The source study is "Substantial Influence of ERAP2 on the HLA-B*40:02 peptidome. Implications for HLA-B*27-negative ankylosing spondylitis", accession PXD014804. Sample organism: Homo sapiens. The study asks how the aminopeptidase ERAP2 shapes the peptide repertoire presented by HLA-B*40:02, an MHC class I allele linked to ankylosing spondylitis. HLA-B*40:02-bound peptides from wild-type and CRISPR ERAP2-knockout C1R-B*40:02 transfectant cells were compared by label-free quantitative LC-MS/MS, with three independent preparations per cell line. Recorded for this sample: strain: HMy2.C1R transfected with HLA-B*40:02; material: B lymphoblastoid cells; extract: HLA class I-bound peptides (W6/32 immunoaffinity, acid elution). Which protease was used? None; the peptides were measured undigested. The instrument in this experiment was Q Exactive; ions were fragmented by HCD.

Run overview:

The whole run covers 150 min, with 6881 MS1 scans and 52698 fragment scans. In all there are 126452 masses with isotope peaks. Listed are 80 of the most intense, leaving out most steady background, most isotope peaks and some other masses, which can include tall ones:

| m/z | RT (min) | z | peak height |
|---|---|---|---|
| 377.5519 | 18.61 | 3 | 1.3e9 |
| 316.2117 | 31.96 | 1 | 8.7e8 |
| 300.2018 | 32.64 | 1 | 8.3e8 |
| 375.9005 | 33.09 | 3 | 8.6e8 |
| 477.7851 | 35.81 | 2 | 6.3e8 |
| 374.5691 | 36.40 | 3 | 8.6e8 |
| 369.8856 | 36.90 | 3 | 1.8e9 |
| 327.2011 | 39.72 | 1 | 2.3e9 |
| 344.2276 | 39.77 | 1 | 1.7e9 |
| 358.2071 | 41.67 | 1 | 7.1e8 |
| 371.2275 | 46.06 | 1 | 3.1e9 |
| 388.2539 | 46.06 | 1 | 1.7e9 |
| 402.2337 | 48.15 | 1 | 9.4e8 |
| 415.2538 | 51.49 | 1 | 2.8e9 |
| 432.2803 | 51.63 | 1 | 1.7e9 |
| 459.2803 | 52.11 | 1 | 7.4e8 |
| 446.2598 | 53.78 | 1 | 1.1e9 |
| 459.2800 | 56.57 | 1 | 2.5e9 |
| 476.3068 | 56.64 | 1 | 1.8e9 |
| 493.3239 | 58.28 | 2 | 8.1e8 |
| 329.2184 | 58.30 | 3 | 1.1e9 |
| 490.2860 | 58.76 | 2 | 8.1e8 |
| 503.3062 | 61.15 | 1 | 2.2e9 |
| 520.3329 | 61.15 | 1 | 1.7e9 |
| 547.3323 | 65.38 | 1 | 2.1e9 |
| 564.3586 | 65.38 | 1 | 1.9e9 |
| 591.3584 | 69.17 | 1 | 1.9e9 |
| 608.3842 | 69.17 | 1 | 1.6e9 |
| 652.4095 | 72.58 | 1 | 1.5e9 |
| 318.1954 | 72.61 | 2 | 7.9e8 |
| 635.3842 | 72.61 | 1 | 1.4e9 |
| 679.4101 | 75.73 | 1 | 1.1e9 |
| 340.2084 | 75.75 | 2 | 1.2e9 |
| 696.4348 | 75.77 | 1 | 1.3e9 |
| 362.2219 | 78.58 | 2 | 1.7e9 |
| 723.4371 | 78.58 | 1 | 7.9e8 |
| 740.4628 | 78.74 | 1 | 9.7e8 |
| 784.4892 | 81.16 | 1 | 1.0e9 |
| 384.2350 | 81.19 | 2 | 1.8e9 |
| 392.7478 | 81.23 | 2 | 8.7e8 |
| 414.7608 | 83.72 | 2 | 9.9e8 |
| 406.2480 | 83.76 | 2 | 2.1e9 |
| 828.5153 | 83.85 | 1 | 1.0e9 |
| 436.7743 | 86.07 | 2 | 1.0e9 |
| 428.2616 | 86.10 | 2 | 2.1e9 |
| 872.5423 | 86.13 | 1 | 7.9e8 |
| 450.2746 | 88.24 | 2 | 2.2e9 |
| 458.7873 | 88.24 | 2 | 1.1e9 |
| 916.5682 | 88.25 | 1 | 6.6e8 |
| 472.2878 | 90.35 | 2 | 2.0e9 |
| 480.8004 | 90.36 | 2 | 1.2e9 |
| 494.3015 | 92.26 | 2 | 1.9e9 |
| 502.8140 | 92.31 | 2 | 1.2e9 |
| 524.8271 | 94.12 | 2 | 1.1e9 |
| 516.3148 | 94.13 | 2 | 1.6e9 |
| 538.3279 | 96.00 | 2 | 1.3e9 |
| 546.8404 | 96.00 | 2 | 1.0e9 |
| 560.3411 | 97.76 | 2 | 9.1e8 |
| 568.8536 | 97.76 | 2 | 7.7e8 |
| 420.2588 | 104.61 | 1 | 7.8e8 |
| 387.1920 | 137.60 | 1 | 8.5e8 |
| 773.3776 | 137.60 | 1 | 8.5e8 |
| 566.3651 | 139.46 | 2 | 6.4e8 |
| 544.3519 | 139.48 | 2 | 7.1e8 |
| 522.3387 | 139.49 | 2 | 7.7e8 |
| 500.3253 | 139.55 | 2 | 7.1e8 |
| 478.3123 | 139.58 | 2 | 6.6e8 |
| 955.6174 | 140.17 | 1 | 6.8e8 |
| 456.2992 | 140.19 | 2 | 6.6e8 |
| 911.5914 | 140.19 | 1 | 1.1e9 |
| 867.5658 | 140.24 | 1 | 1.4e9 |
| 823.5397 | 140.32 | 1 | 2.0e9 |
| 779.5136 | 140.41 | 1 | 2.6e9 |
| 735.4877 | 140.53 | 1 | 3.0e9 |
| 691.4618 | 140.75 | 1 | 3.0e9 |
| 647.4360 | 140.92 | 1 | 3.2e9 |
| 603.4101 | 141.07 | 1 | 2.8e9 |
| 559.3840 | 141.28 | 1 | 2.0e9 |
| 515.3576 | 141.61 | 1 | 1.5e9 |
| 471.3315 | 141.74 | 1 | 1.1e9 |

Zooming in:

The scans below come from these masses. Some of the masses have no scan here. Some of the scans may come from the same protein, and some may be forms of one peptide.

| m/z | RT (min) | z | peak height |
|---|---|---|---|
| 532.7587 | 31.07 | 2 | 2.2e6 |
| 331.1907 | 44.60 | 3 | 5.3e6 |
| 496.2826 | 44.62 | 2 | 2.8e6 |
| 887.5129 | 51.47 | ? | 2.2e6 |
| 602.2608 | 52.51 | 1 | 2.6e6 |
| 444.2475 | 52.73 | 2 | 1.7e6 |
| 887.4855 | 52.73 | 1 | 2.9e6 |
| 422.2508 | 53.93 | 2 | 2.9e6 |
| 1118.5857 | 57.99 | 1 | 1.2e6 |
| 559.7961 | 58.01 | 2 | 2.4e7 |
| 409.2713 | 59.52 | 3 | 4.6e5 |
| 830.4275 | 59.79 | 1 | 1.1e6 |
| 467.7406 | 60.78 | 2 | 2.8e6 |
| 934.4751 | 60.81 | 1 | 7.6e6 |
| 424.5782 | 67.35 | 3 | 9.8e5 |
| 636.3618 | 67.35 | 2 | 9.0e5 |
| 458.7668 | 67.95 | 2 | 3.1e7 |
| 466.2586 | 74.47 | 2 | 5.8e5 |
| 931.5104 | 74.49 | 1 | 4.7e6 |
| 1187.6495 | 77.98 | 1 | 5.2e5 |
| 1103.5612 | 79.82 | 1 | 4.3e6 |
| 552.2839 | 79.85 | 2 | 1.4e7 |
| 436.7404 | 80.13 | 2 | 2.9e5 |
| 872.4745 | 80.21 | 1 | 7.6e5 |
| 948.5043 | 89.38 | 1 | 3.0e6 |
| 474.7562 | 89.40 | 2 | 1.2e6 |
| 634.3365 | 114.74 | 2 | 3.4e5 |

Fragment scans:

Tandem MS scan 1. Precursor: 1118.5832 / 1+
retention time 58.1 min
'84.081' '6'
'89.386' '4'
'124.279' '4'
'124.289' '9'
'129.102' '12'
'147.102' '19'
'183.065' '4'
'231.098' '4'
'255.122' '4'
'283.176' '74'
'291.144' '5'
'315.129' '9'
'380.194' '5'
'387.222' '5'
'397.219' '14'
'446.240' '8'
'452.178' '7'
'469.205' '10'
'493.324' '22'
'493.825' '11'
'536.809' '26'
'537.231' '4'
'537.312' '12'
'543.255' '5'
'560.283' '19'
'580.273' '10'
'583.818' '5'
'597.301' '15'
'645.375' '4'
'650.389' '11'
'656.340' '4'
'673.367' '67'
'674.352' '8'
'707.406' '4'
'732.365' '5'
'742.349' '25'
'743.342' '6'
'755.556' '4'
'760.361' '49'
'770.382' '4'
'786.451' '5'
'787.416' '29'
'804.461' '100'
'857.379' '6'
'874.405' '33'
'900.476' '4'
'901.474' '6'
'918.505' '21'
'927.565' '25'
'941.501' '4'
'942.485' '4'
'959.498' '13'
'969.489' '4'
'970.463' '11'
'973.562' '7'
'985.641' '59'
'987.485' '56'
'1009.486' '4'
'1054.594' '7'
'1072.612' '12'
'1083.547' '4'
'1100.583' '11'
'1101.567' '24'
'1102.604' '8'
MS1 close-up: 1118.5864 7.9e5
Best match: AENPGKYNIL [0.99]
From: Heterogeneous nuclear ribonucleoprotein U (HNRNPU, Q00839)
Ions assigned: 84.08: Imm-K-NH3; 283.18: internal-PGK; 315.13: b3; 397.22: internal-NPGK; 446.24: internal-PGKY; 452.18: b5-NH3; 469.21: b5; 560.28: internal-PGKYN; 580.27: b6-NH3; 597.30: b6; 650.39: y5; 673.37: internal-PGKYNI; 707.41: y6; 732.37: a7; 742.35: b7-H2O; 743.34: b7-NH3; 760.36: b7; 804.46: y7; 857.38: b8-NH3; 874.41: b8; 901.47: y8-NH3; 918.51: y8; 959.50: a9; 969.49: b9-H2O; 970.46: b9-NH3; 987.49: b9; 1100.58: p-H2O; 1101.57: p-NH3

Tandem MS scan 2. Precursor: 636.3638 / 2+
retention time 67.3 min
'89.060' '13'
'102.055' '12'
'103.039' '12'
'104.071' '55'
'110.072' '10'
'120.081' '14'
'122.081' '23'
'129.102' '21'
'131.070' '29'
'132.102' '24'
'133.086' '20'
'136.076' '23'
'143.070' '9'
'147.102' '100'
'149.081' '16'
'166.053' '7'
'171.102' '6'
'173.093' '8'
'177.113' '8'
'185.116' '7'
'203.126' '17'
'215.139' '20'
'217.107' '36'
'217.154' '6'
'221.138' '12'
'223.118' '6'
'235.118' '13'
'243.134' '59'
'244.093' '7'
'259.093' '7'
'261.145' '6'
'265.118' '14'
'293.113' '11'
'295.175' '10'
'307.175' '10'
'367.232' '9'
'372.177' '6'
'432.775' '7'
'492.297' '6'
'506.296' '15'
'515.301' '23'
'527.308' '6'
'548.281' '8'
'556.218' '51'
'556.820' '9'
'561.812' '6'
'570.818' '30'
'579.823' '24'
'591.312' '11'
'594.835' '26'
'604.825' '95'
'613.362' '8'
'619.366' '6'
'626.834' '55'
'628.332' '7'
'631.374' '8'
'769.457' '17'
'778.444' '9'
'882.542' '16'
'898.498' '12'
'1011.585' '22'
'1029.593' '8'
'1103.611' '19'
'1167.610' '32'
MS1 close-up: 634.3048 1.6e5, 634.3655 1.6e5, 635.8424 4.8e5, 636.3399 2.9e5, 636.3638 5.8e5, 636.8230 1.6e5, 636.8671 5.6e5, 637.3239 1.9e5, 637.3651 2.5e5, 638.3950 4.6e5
Best match: IEIREKLEEL [0.99]
From: Putative RNA-binding protein Luc7-like 2 (LUC7L2, Q9Y383)
Ions assigned: 102.06: Imm-E; 132.10: y1; 215.14: a2; 243.13: b2; 261.15: y2; 372.18: y3-H2O; 506.30: b8++; 515.30: y8++; 561.81: b9-H2O++; 570.82: b9++; 579.82: y9++; 613.36: y5-H2O; 769.46: b6; 882.54: b7; 898.50: y7-H2O; 1011.59: b8; 1029.59: y8

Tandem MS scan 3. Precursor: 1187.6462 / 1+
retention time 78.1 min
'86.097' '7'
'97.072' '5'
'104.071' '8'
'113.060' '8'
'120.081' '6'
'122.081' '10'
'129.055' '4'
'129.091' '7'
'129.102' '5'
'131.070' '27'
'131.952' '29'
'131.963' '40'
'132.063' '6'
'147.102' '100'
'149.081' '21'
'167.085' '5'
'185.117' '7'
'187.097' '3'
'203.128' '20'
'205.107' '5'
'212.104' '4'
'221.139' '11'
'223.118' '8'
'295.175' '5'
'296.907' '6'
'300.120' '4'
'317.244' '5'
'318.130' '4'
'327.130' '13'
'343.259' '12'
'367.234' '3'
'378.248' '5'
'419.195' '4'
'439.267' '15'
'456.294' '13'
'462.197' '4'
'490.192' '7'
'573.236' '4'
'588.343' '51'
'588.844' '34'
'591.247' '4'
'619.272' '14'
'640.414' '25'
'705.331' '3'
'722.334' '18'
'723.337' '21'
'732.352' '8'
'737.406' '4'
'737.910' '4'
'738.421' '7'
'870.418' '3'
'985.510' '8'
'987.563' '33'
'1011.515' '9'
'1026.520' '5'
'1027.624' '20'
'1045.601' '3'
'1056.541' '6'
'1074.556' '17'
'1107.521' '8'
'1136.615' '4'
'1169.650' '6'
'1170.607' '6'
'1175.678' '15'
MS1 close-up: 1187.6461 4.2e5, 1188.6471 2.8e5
Best match: AEAFEAIPRAL [0.99]
From: T-complex protein 1 subunit theta (CCT8, P50990)
Ions assigned: 86.10: Imm-L/I; 120.08: Imm-F; 419.20: b4; 456.29: y4; 619.27: b6; 640.41: y6; 732.35: b7; 985.51: b9; 987.56: y9; 1056.54: b10; 1170.61: p-NH3

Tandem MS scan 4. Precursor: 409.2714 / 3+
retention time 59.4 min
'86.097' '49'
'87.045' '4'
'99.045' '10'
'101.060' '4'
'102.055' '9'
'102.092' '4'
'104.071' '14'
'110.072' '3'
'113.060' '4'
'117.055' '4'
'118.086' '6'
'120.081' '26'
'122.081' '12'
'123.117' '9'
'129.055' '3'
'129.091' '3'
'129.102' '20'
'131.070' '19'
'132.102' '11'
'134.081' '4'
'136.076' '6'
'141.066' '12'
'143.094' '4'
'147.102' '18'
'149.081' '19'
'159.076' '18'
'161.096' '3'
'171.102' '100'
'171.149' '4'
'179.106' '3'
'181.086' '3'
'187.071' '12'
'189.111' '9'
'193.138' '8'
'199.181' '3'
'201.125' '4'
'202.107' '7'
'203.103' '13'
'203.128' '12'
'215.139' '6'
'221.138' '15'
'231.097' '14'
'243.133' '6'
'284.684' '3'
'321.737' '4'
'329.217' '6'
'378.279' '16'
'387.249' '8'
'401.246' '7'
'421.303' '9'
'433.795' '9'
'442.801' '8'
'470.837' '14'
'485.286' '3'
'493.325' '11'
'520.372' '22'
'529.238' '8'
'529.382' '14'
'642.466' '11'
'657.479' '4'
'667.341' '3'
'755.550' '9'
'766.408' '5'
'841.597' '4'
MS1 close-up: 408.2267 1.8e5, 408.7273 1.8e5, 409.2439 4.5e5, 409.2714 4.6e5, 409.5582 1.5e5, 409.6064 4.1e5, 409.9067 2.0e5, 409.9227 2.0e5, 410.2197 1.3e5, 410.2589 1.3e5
Best match: GEVVALKKIRL [0.99]
From: Cyclin-dependent kinase 2 (CDK2, P24941)
Ions assigned: 86.10: Imm-L/I; 102.06: Imm-E; 132.10: y1; 159.08: a2; 187.07: b2; 421.30: y7++; 470.84: y8++; 520.37: y9++; 529.38: y4; 657.48: y5; 841.60: y7

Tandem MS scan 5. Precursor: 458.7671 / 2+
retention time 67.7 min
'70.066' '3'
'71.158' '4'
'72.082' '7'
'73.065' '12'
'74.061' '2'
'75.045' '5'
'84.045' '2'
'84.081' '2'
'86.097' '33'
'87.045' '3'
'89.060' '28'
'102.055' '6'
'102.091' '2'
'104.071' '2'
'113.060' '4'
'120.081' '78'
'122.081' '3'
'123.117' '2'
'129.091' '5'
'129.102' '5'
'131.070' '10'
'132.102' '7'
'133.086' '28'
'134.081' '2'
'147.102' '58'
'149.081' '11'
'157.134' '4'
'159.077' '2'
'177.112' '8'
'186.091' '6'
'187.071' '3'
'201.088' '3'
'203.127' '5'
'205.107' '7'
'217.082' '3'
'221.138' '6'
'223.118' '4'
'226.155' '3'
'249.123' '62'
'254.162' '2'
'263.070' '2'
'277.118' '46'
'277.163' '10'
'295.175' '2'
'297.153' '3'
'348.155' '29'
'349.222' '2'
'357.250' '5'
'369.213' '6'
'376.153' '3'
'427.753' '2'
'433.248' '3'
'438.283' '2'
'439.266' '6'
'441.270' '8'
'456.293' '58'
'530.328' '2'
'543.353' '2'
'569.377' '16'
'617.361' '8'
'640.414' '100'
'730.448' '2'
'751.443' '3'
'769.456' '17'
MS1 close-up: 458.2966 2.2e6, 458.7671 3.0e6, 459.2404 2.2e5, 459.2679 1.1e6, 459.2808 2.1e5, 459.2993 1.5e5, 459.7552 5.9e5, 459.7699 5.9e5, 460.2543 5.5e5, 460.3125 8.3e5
Against scan 3, the neutral mass is about 271.12 Da lighter. Recurring here: that scan's y4 and y6. Shifted by that mass: scan 3's b6 to 348.16 (b3 here).
Best match: FEAIPRAL [0.99]
From: T-complex protein 1 subunit theta (CCT8, P50990)
Ions assigned: 70.07: Imm-P; 84.05: Imm-E-H2O; 86.10: Imm-L/I; 102.06: Imm-E; 120.08: Imm-F; 132.10: y1; 201.09: internal-EA; 249.12: a2; 254.16: internal-PR; 277.12: b2; 348.16: b3; 438.28: y4-H2O; 439.27: y4-NH3; 456.29: y4; 569.38: y5; 640.41: y6; 751.44: y7-H2O; 769.46: y7

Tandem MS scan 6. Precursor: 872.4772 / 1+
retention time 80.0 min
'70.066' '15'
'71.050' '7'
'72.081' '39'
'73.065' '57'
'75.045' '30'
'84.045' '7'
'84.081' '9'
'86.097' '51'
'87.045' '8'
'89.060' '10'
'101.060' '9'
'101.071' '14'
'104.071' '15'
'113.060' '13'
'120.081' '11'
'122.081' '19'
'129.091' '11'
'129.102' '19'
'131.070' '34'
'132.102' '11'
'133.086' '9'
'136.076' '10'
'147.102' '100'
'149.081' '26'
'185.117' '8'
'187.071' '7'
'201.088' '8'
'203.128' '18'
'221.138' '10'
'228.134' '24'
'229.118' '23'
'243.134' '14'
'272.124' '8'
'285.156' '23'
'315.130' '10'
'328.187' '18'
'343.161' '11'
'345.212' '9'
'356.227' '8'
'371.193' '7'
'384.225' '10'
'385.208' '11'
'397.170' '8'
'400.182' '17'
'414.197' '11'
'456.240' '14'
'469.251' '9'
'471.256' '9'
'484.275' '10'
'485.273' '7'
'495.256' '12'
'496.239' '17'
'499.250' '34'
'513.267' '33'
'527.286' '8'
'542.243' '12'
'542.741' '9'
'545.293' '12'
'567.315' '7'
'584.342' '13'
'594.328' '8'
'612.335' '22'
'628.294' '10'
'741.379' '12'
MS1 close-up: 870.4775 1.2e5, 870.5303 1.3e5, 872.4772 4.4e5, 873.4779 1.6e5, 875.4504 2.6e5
Best match: IDVQGVEL [0.95]
From: ATP-dependent RNA helicase DDX51 (DDX51, Q8N8A6)
Ions assigned: 72.08: Imm-V; 84.05: Imm-E-H2O; 86.10: Imm-L/I; 101.07: Imm-Q; 132.10: y1; 229.12: b2; 243.13: y2-H2O; 285.16: internal-VQG; 328.19: b3; 343.16: internal-DVQ; 384.23: internal-VQGV; 400.18: internal-DVQG; 414.20: internal-QGVE; 485.27: a5; 495.26: b5-H2O; 496.24: b5-NH3; 513.27: b5; 527.29: y5-H2O; 545.29: y5; 584.34: a6; 594.33: b6-H2O; 612.34: b6; 741.38: b7

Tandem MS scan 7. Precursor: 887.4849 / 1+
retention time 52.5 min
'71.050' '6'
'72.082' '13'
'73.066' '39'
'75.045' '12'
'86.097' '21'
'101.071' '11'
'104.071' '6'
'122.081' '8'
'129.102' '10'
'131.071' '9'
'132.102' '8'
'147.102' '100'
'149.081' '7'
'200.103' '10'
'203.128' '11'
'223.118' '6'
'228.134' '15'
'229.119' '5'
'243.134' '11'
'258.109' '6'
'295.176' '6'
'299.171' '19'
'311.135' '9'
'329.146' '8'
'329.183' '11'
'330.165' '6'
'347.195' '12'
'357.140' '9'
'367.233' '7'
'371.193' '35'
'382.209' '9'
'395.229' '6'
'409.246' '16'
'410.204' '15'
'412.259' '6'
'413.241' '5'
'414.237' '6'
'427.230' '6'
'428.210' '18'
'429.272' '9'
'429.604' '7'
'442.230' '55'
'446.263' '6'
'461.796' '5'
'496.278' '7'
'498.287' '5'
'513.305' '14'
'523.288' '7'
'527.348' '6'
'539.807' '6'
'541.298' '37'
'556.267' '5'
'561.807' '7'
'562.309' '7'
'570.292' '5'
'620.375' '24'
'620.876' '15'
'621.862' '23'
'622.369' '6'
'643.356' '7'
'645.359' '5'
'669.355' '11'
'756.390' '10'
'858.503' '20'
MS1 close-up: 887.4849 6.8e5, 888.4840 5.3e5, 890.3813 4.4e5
Best match: IEQAVQSL [0.99]
From: Actin-related protein 2/3 complex subunit 5-like protein (ARPC5L, Q9BPX5)
Ions assigned: 72.08: Imm-V; 86.10: Imm-L/I; 101.07: Imm-Q; 132.10: y1; 243.13: b2; 299.17: internal-QAV; 311.14: internal-EQA-H2O; 329.15: internal-EQA; 329.18: y3-H2O; 347.20: y3; 371.19: b3; 414.24: a4; 427.23: internal-QAVQ; 442.23: b4; 446.26: y4; 513.31: a5; 523.29: b5-H2O; 541.30: b5; 645.36: y6; 669.36: b6; 756.39: b7

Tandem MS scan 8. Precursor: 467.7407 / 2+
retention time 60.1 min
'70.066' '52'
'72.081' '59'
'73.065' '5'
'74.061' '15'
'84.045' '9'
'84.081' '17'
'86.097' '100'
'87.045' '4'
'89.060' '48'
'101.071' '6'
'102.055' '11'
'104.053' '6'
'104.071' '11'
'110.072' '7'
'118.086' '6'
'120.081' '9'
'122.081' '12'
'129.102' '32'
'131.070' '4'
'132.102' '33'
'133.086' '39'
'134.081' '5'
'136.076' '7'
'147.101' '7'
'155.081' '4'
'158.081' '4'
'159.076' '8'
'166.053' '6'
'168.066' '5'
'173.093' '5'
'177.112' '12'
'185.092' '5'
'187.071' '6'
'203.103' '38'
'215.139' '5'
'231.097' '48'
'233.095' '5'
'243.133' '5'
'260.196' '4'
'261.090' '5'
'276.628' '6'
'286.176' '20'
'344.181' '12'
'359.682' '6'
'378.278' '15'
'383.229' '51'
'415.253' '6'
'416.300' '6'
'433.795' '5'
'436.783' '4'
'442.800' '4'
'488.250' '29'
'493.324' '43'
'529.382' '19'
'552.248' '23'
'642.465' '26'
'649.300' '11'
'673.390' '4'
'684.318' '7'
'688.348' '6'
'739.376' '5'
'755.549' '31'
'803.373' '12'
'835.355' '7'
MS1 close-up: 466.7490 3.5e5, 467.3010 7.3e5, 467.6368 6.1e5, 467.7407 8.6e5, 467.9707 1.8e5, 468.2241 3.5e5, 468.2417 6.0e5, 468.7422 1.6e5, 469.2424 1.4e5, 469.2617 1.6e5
Best match: KEFM[Oxidation]PPGL [0.90]
From: Serine--tRNA ligase, cytoplasmic (SARS1, P49591)
Ions assigned: 70.07: Imm-P; 84.05: Imm-E-H2O; 84.08: Imm-K-NH3; 86.10: Imm-L/I; 102.06: Imm-E; 104.05: Imm-M; 120.08: Imm-F; 132.10: y1; 276.63: b4++; 286.18: y3; 383.23: y4; 488.25: b4-CH4SO; 552.25: b4; 649.30: b5; 739.38: b7-CH4SO; 803.37: b7

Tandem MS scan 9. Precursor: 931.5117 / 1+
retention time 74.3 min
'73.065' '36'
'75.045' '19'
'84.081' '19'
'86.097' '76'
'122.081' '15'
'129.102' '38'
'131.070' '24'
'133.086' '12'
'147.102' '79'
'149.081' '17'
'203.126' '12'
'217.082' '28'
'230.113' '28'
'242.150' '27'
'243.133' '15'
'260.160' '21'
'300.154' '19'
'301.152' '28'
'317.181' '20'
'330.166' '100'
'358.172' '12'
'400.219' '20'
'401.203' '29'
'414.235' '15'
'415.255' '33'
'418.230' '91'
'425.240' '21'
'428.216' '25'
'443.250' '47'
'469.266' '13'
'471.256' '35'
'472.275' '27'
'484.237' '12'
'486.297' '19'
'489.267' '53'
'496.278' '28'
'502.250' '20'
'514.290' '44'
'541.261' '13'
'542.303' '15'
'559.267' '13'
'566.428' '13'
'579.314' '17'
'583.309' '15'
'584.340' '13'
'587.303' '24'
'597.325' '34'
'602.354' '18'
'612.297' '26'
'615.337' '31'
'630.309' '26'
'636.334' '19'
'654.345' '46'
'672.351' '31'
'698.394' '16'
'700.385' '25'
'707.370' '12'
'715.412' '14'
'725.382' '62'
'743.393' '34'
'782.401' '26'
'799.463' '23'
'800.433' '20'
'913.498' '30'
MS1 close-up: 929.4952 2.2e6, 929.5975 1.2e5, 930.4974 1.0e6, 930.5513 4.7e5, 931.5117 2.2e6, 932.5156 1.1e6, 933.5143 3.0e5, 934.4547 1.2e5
Best match: SELLATGAGL [0.99]
From: Suppressor of SWI4 1 homolog (PPAN, Q9NQ55)
Ions assigned: 86.10: Imm-L/I; 217.08: b2; 230.11: internal-ATG; 242.15: y3-H2O; 243.13: internal-EL; 260.16: y3; 301.15: internal-ATGA; 317.18: y4; 330.17: b3; 400.22: y5-H2O; 415.26: a4; 418.23: y5; 443.25: b4; 471.26: y6-H2O; 489.27: y6; 496.28: b5-H2O; 514.29: b5; 584.34: y7-H2O; 597.33: b6-H2O; 602.35: y7; 615.34: b6; 654.35: b7-H2O; 672.35: b7; 725.38: b8-H2O; 743.39: b8; 782.40: b9-H2O; 913.50: p-H2O

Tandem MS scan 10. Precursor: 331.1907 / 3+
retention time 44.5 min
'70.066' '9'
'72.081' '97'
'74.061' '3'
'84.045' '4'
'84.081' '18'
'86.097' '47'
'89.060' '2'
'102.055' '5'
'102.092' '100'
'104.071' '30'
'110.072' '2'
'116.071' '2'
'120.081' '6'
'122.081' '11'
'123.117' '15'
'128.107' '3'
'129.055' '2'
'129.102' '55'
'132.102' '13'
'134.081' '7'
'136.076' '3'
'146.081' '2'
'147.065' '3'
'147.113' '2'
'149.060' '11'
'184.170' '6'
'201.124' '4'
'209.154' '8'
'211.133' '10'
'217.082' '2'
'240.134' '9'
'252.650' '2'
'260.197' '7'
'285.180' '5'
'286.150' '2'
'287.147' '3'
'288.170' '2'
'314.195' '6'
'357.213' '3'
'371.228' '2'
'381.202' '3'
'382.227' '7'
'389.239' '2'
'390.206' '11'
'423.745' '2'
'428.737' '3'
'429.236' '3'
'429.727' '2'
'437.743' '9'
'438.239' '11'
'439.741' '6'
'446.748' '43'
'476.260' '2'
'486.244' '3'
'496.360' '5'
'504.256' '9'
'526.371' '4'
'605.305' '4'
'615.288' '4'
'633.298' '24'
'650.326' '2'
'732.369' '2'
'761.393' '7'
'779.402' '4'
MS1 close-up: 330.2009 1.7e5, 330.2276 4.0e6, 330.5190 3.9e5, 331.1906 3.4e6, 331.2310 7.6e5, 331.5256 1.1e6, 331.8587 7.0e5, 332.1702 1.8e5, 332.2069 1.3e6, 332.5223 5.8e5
Best match: VERFAEKL [0.99]
From: Protein BTG3 (BTG3, Q14201)
Ions assigned: 72.08: Imm-V; 84.05: Imm-E-H2O; 84.08: Imm-K-NH3; 86.10: Imm-L/I; 102.06: Imm-E; 120.08: Imm-F; 132.10: y1; 201.12: a2; 260.20: y2; 371.23: y3-H2O; 382.23: y6++; 389.24: y3; 437.74: y7-H2O++; 438.24: y7-NH3++; 446.75: y7++; 504.26: internal-ERFA; 732.37: b6

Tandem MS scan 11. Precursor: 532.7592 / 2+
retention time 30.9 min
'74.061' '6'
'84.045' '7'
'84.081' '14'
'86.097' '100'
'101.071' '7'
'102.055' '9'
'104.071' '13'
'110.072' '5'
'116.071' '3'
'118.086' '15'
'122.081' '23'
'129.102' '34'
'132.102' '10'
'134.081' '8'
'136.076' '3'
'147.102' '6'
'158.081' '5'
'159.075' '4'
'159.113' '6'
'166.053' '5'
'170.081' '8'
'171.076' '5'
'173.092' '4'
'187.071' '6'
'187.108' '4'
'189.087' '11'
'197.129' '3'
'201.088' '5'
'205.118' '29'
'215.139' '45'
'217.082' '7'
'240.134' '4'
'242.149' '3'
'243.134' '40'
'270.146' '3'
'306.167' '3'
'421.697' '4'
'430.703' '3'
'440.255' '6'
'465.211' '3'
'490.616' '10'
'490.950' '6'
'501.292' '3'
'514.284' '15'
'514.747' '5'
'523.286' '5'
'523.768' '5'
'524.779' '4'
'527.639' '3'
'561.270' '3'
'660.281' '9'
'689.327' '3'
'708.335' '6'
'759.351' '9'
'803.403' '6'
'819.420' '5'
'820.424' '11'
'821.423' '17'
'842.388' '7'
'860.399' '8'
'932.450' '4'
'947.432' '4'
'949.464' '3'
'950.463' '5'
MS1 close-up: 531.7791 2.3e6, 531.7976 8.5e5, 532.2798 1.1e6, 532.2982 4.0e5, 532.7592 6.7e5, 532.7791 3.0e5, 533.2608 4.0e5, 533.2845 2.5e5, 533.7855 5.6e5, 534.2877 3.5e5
Best match: KETEGDVTSV [0.90]
From: T-complex protein 1 subunit theta (CCT8, P50990)
Ions assigned: 74.06: Imm-T; 84.05: Imm-E-H2O; 84.08: Imm-K-NH3; 102.06: Imm-E; 118.09: y1; 187.11: y2-H2O; 205.12: y2; 240.13: b2-H2O; 306.17: y3; 421.70: b8-H2O++; 430.70: b8++; 465.21: b9-H2O++; 660.28: b6; 759.35: b7; 842.39: b8-H2O; 860.40: b8; 947.43: b9

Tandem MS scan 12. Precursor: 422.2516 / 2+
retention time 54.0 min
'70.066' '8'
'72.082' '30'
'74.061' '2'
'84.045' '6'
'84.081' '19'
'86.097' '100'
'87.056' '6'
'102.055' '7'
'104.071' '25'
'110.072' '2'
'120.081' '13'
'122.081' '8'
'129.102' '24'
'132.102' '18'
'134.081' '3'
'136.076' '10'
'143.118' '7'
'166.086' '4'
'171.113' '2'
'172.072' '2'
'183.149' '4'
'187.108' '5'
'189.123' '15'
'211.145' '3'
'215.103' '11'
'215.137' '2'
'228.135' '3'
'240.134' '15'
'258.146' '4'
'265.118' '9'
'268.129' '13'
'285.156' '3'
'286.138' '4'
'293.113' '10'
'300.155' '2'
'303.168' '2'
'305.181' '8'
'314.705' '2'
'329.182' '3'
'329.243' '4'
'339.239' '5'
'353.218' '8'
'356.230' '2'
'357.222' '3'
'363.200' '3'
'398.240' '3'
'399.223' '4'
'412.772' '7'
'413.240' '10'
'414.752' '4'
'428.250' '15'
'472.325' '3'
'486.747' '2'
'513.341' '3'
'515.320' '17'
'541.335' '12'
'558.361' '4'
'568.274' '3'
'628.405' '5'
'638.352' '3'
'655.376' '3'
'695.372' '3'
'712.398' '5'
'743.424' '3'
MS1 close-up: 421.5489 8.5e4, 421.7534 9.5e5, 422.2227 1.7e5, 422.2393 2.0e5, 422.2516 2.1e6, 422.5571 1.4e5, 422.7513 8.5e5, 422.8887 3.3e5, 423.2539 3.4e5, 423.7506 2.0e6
Best match: KEAVLNGL [0.99]
From: ATP synthase F(0) complex subunit g, mitochondrial (ATP5MG, O75964)
Ions assigned: 72.08: Imm-V; 84.05: Imm-E-H2O; 84.08: Imm-K-NH3; 86.10: Imm-L/I; 87.06: Imm-N; 102.06: Imm-E; 132.10: y1; 171.11: y2-H2O; 172.07: internal-NG; 189.12: y2; 228.14: internal-LN; 240.13: b2-H2O; 258.15: b2; 285.16: y3-H2O; 286.14: y3-NH3; 300.16: internal-EAV; 303.17: y3; 329.18: b3; 398.24: y4-H2O; 399.22: y4-NH3; 413.24: internal-EAVL; 428.25: b4; 513.34: a5; 515.32: y5; 541.34: b5; 638.35: b6-NH3; 655.38: b6; 695.37: b7-NH3; 712.40: b7

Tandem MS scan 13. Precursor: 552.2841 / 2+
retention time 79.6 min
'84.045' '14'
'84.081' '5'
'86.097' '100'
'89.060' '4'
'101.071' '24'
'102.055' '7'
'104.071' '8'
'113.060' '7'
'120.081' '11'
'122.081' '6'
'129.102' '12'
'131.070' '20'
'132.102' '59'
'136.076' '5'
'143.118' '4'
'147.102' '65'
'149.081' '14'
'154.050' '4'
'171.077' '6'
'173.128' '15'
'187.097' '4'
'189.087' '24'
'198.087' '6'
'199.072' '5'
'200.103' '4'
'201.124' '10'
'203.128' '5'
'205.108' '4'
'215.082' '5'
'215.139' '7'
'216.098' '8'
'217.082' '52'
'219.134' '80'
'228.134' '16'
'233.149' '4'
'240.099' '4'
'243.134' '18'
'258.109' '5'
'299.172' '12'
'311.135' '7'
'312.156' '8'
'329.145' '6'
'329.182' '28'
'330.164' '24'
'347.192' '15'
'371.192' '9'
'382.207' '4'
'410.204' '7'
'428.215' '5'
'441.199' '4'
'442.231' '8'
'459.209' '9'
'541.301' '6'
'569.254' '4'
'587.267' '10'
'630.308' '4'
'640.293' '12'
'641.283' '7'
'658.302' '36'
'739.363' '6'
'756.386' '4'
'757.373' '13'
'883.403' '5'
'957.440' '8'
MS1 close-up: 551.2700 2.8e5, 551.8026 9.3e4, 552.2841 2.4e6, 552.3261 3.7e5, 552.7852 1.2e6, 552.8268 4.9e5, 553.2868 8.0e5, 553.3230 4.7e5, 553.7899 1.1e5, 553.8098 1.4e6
Relative to scan 7, the neutral mass is about 216.08 Da heavier. Recurring here: that scan's y1 and y3. Shifted by that mass: scan 7's b2 to 459.21 (b4 here), b3 to 587.27 (b5 here), b4 to 658.30 (b6 here), b5 to 757.37 (b7 here).
Best match: SEIEQAVQSL [0.99]
From: Actin-related protein 2/3 complex subunit 5-like protein (ARPC5L, Q9BPX5)
Ions assigned: 84.05: Imm-E-H2O; 86.10: Imm-L/I; 101.07: Imm-Q; 102.06: Imm-E; 132.10: y1; 189.09: a2; 198.09: internal-QS-H2O; 199.07: b2-H2O; 200.10: internal-QA; 201.12: y2-H2O; 215.14: internal-EI-CO; 216.10: internal-QS; 217.08: b2; 219.13: y2; 228.13: internal-VQ; 240.10: internal-EQ-H2O; 243.13: internal-EI; 258.11: internal-EQ; 299.17: internal-QAV; 311.14: internal-EQA-H2O; 312.16: b3-H2O; 329.15: internal-EQA; 329.18: y3-H2O; 330.16: b3; 347.19: y3; 371.19: internal-IEQ; 428.22: internal-EQAV; 441.20: b4-H2O; 442.23: internal-IEQA; 459.21: b4; 569.25: b5-H2O; 587.27: b5; 630.31: a6; 640.29: b6-H2O; 641.28: b6-NH3; 658.30: b6; 739.36: b7-H2O; 756.39: y7-H2O; 757.37: b7

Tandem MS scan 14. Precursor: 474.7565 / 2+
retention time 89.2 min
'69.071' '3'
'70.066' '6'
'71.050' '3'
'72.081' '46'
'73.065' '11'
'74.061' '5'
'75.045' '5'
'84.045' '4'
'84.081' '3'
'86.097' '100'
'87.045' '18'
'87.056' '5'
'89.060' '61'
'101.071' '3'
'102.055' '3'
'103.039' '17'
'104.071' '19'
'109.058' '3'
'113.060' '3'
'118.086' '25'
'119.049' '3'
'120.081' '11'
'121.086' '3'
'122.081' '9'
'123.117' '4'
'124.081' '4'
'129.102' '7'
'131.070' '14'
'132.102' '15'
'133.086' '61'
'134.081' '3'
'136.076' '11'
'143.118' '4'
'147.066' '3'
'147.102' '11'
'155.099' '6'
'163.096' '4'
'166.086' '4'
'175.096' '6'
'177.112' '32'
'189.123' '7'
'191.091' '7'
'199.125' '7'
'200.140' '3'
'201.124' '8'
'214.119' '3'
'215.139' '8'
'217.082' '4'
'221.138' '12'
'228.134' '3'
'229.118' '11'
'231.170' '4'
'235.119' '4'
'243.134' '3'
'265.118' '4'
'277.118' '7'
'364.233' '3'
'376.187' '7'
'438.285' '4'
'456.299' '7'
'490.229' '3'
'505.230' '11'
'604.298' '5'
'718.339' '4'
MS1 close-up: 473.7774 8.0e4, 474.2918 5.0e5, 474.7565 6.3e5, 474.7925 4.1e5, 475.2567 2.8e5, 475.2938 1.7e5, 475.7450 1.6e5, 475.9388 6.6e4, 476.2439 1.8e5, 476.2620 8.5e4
Best match: VEFEVNIV [0.99]
From: Vacuolar protein sorting-associated protein 26C (VPS26C, O14972)
Ions assigned: 72.08: Imm-V; 84.05: Imm-E-H2O; 86.10: Imm-L/I; 87.06: Imm-N; 102.06: Imm-E; 118.09: y1; 120.08: Imm-F; 201.12: a2; 229.12: b2; 231.17: y2; 376.19: b3; 490.23: internal-FEVN; 505.23: b4; 604.30: b5; 718.34: b6

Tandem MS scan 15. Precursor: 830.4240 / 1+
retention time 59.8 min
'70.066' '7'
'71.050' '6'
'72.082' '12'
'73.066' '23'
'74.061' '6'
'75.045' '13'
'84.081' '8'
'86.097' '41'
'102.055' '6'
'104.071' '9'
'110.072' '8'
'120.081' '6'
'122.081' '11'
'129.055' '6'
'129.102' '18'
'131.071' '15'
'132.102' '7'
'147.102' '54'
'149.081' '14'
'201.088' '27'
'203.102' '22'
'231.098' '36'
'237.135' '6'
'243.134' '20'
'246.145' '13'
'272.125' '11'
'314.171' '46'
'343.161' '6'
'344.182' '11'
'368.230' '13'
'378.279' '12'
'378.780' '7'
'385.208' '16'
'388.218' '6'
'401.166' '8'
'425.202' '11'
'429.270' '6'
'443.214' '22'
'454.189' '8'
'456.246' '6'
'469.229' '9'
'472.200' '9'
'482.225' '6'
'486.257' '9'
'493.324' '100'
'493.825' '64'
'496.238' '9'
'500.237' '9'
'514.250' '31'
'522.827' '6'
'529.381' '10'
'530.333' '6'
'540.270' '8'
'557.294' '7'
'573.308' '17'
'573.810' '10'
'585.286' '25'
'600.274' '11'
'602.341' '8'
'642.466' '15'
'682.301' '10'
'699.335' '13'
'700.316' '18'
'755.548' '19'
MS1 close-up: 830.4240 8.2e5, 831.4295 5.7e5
Best match: AELEAANL [0.99]
From: Homeobox protein HMX3 (HMX3, A6NHT5)
Ions assigned: 86.10: Imm-L/I; 102.06: Imm-E; 132.10: y1; 201.09: b2; 246.15: y2; 272.13: internal-EAA; 314.17: b3; 385.21: internal-LEAA; 388.22: y4; 425.20: b4-H2O; 443.21: b4; 486.26: a5; 496.24: b5-H2O; 500.24: y5-NH3; 514.25: b5; 557.29: a6; 585.29: b6; 682.30: b7-NH3; 699.34: b7

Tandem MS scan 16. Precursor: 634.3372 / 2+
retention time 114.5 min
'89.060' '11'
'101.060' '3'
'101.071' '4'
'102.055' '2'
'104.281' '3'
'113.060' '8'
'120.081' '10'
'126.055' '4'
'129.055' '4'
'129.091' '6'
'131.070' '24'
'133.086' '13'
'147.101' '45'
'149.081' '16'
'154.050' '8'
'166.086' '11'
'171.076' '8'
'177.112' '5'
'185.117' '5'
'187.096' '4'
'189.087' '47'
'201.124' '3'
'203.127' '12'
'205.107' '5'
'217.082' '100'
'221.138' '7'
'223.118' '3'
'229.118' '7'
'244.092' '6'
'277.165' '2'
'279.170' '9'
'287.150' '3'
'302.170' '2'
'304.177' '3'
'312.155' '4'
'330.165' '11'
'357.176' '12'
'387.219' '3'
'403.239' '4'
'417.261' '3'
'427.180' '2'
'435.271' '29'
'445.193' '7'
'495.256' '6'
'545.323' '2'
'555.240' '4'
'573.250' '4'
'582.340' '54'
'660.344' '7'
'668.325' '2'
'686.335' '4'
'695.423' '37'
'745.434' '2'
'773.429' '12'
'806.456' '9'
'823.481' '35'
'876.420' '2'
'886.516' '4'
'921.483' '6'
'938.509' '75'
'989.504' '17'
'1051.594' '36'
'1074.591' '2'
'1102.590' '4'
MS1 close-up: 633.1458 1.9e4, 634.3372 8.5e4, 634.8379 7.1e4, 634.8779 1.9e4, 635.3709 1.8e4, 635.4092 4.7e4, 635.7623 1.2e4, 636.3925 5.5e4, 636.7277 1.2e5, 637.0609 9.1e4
Best match: SEIDQLFRIF [0.99]
From: Cyclin-dependent kinase 2 (CDK2, P24941) (or a close relative)
Ions assigned: 101.07: Imm-Q; 102.06: Imm-E; 120.08: Imm-F; 166.09: y1; 189.09: a2; 201.12: internal-ID-CO; 217.08: b2; 229.12: internal-ID; 244.09: internal-DQ; 279.17: y2; 302.17: a3; 304.18: internal-FR; 312.16: b3-H2O; 330.17: b3; 357.18: internal-IDQ; 417.26: y3-H2O; 427.18: b4-H2O; 435.27: y3; 445.19: b4; 495.26: b8++; 545.32: internal-QLFR; 555.24: b5-H2O; 573.25: b5; 582.34: y4; 668.33: b6-H2O; 686.34: b6; 695.42: y5; 806.46: y6-NH3; 823.48: y6; 921.48: y7-NH3; 938.51: y7; 989.50: b8; 1051.59: y8; 1074.59: a9; 1102.59: b9

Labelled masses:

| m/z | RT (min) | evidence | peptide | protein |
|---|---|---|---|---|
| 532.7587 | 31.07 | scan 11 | KETEGDVTSV | CCT8 |
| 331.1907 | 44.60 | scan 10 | VERFAEKL | BTG3 |
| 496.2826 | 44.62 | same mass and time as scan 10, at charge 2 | VERFAEKL | BTG3 |
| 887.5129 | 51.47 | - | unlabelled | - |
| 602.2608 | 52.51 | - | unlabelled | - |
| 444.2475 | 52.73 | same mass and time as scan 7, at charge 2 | IEQAVQSL | ARPC5L |
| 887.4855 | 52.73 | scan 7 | IEQAVQSL | ARPC5L |
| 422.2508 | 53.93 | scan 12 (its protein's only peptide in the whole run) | KEAVLNGL | ATP5MG (rests on one peptide) |
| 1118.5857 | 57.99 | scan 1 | AENPGKYNIL | HNRNPU |
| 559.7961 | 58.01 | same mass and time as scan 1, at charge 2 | AENPGKYNIL | HNRNPU |
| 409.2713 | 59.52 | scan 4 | GEVVALKKIRL | CDK2 |
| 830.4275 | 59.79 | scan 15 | AELEAANL | HMX3 |
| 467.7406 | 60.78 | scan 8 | KEFM[Oxidation]PPGL | SARS1 |
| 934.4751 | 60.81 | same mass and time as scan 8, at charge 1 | KEFM[Oxidation]PPGL | SARS1 |
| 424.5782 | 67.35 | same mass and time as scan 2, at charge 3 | IEIREKLEEL | LUC7L2 |
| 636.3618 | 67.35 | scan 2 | IEIREKLEEL | LUC7L2 |
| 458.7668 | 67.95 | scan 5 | FEAIPRAL | CCT8 |
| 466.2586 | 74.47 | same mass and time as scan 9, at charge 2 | SELLATGAGL | PPAN |
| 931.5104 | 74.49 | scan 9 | SELLATGAGL | PPAN |
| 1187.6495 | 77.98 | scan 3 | AEAFEAIPRAL | CCT8 |
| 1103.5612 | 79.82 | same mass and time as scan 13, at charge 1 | SEIEQAVQSL | ARPC5L |
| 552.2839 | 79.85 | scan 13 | SEIEQAVQSL | ARPC5L |
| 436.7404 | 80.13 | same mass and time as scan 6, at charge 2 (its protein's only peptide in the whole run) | IDVQGVEL | DDX51 (rests on one peptide) |
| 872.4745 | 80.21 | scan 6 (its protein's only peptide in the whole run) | IDVQGVEL | DDX51 (rests on one peptide) |
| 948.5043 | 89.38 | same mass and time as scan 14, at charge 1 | VEFEVNIV | VPS26C |
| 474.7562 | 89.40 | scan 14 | VEFEVNIV | VPS26C |
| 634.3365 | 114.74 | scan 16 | SEIDQLFRIF | CDK2 (or a close relative) |

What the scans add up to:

- Scans 3, 5 and 11: 3 peptides of T-complex protein 1 subunit theta (CCT8, P50990). These scans cover residues 225-234 and 442-452 of its 548 residues.
- Scans 4 and 16: 2 peptides of Cyclin-dependent kinase 2 (CDK2, P24941). These scans cover residues 27-37 and 207-216 of its 298 residues. 1 of the peptides could also come from a close relative.
- Scans 7 and 13: 2 peptides of Actin-related protein 2/3 complex subunit 5-like protein (ARPC5L, Q9BPX5). These scans cover residues 91-100 of its 153 residues.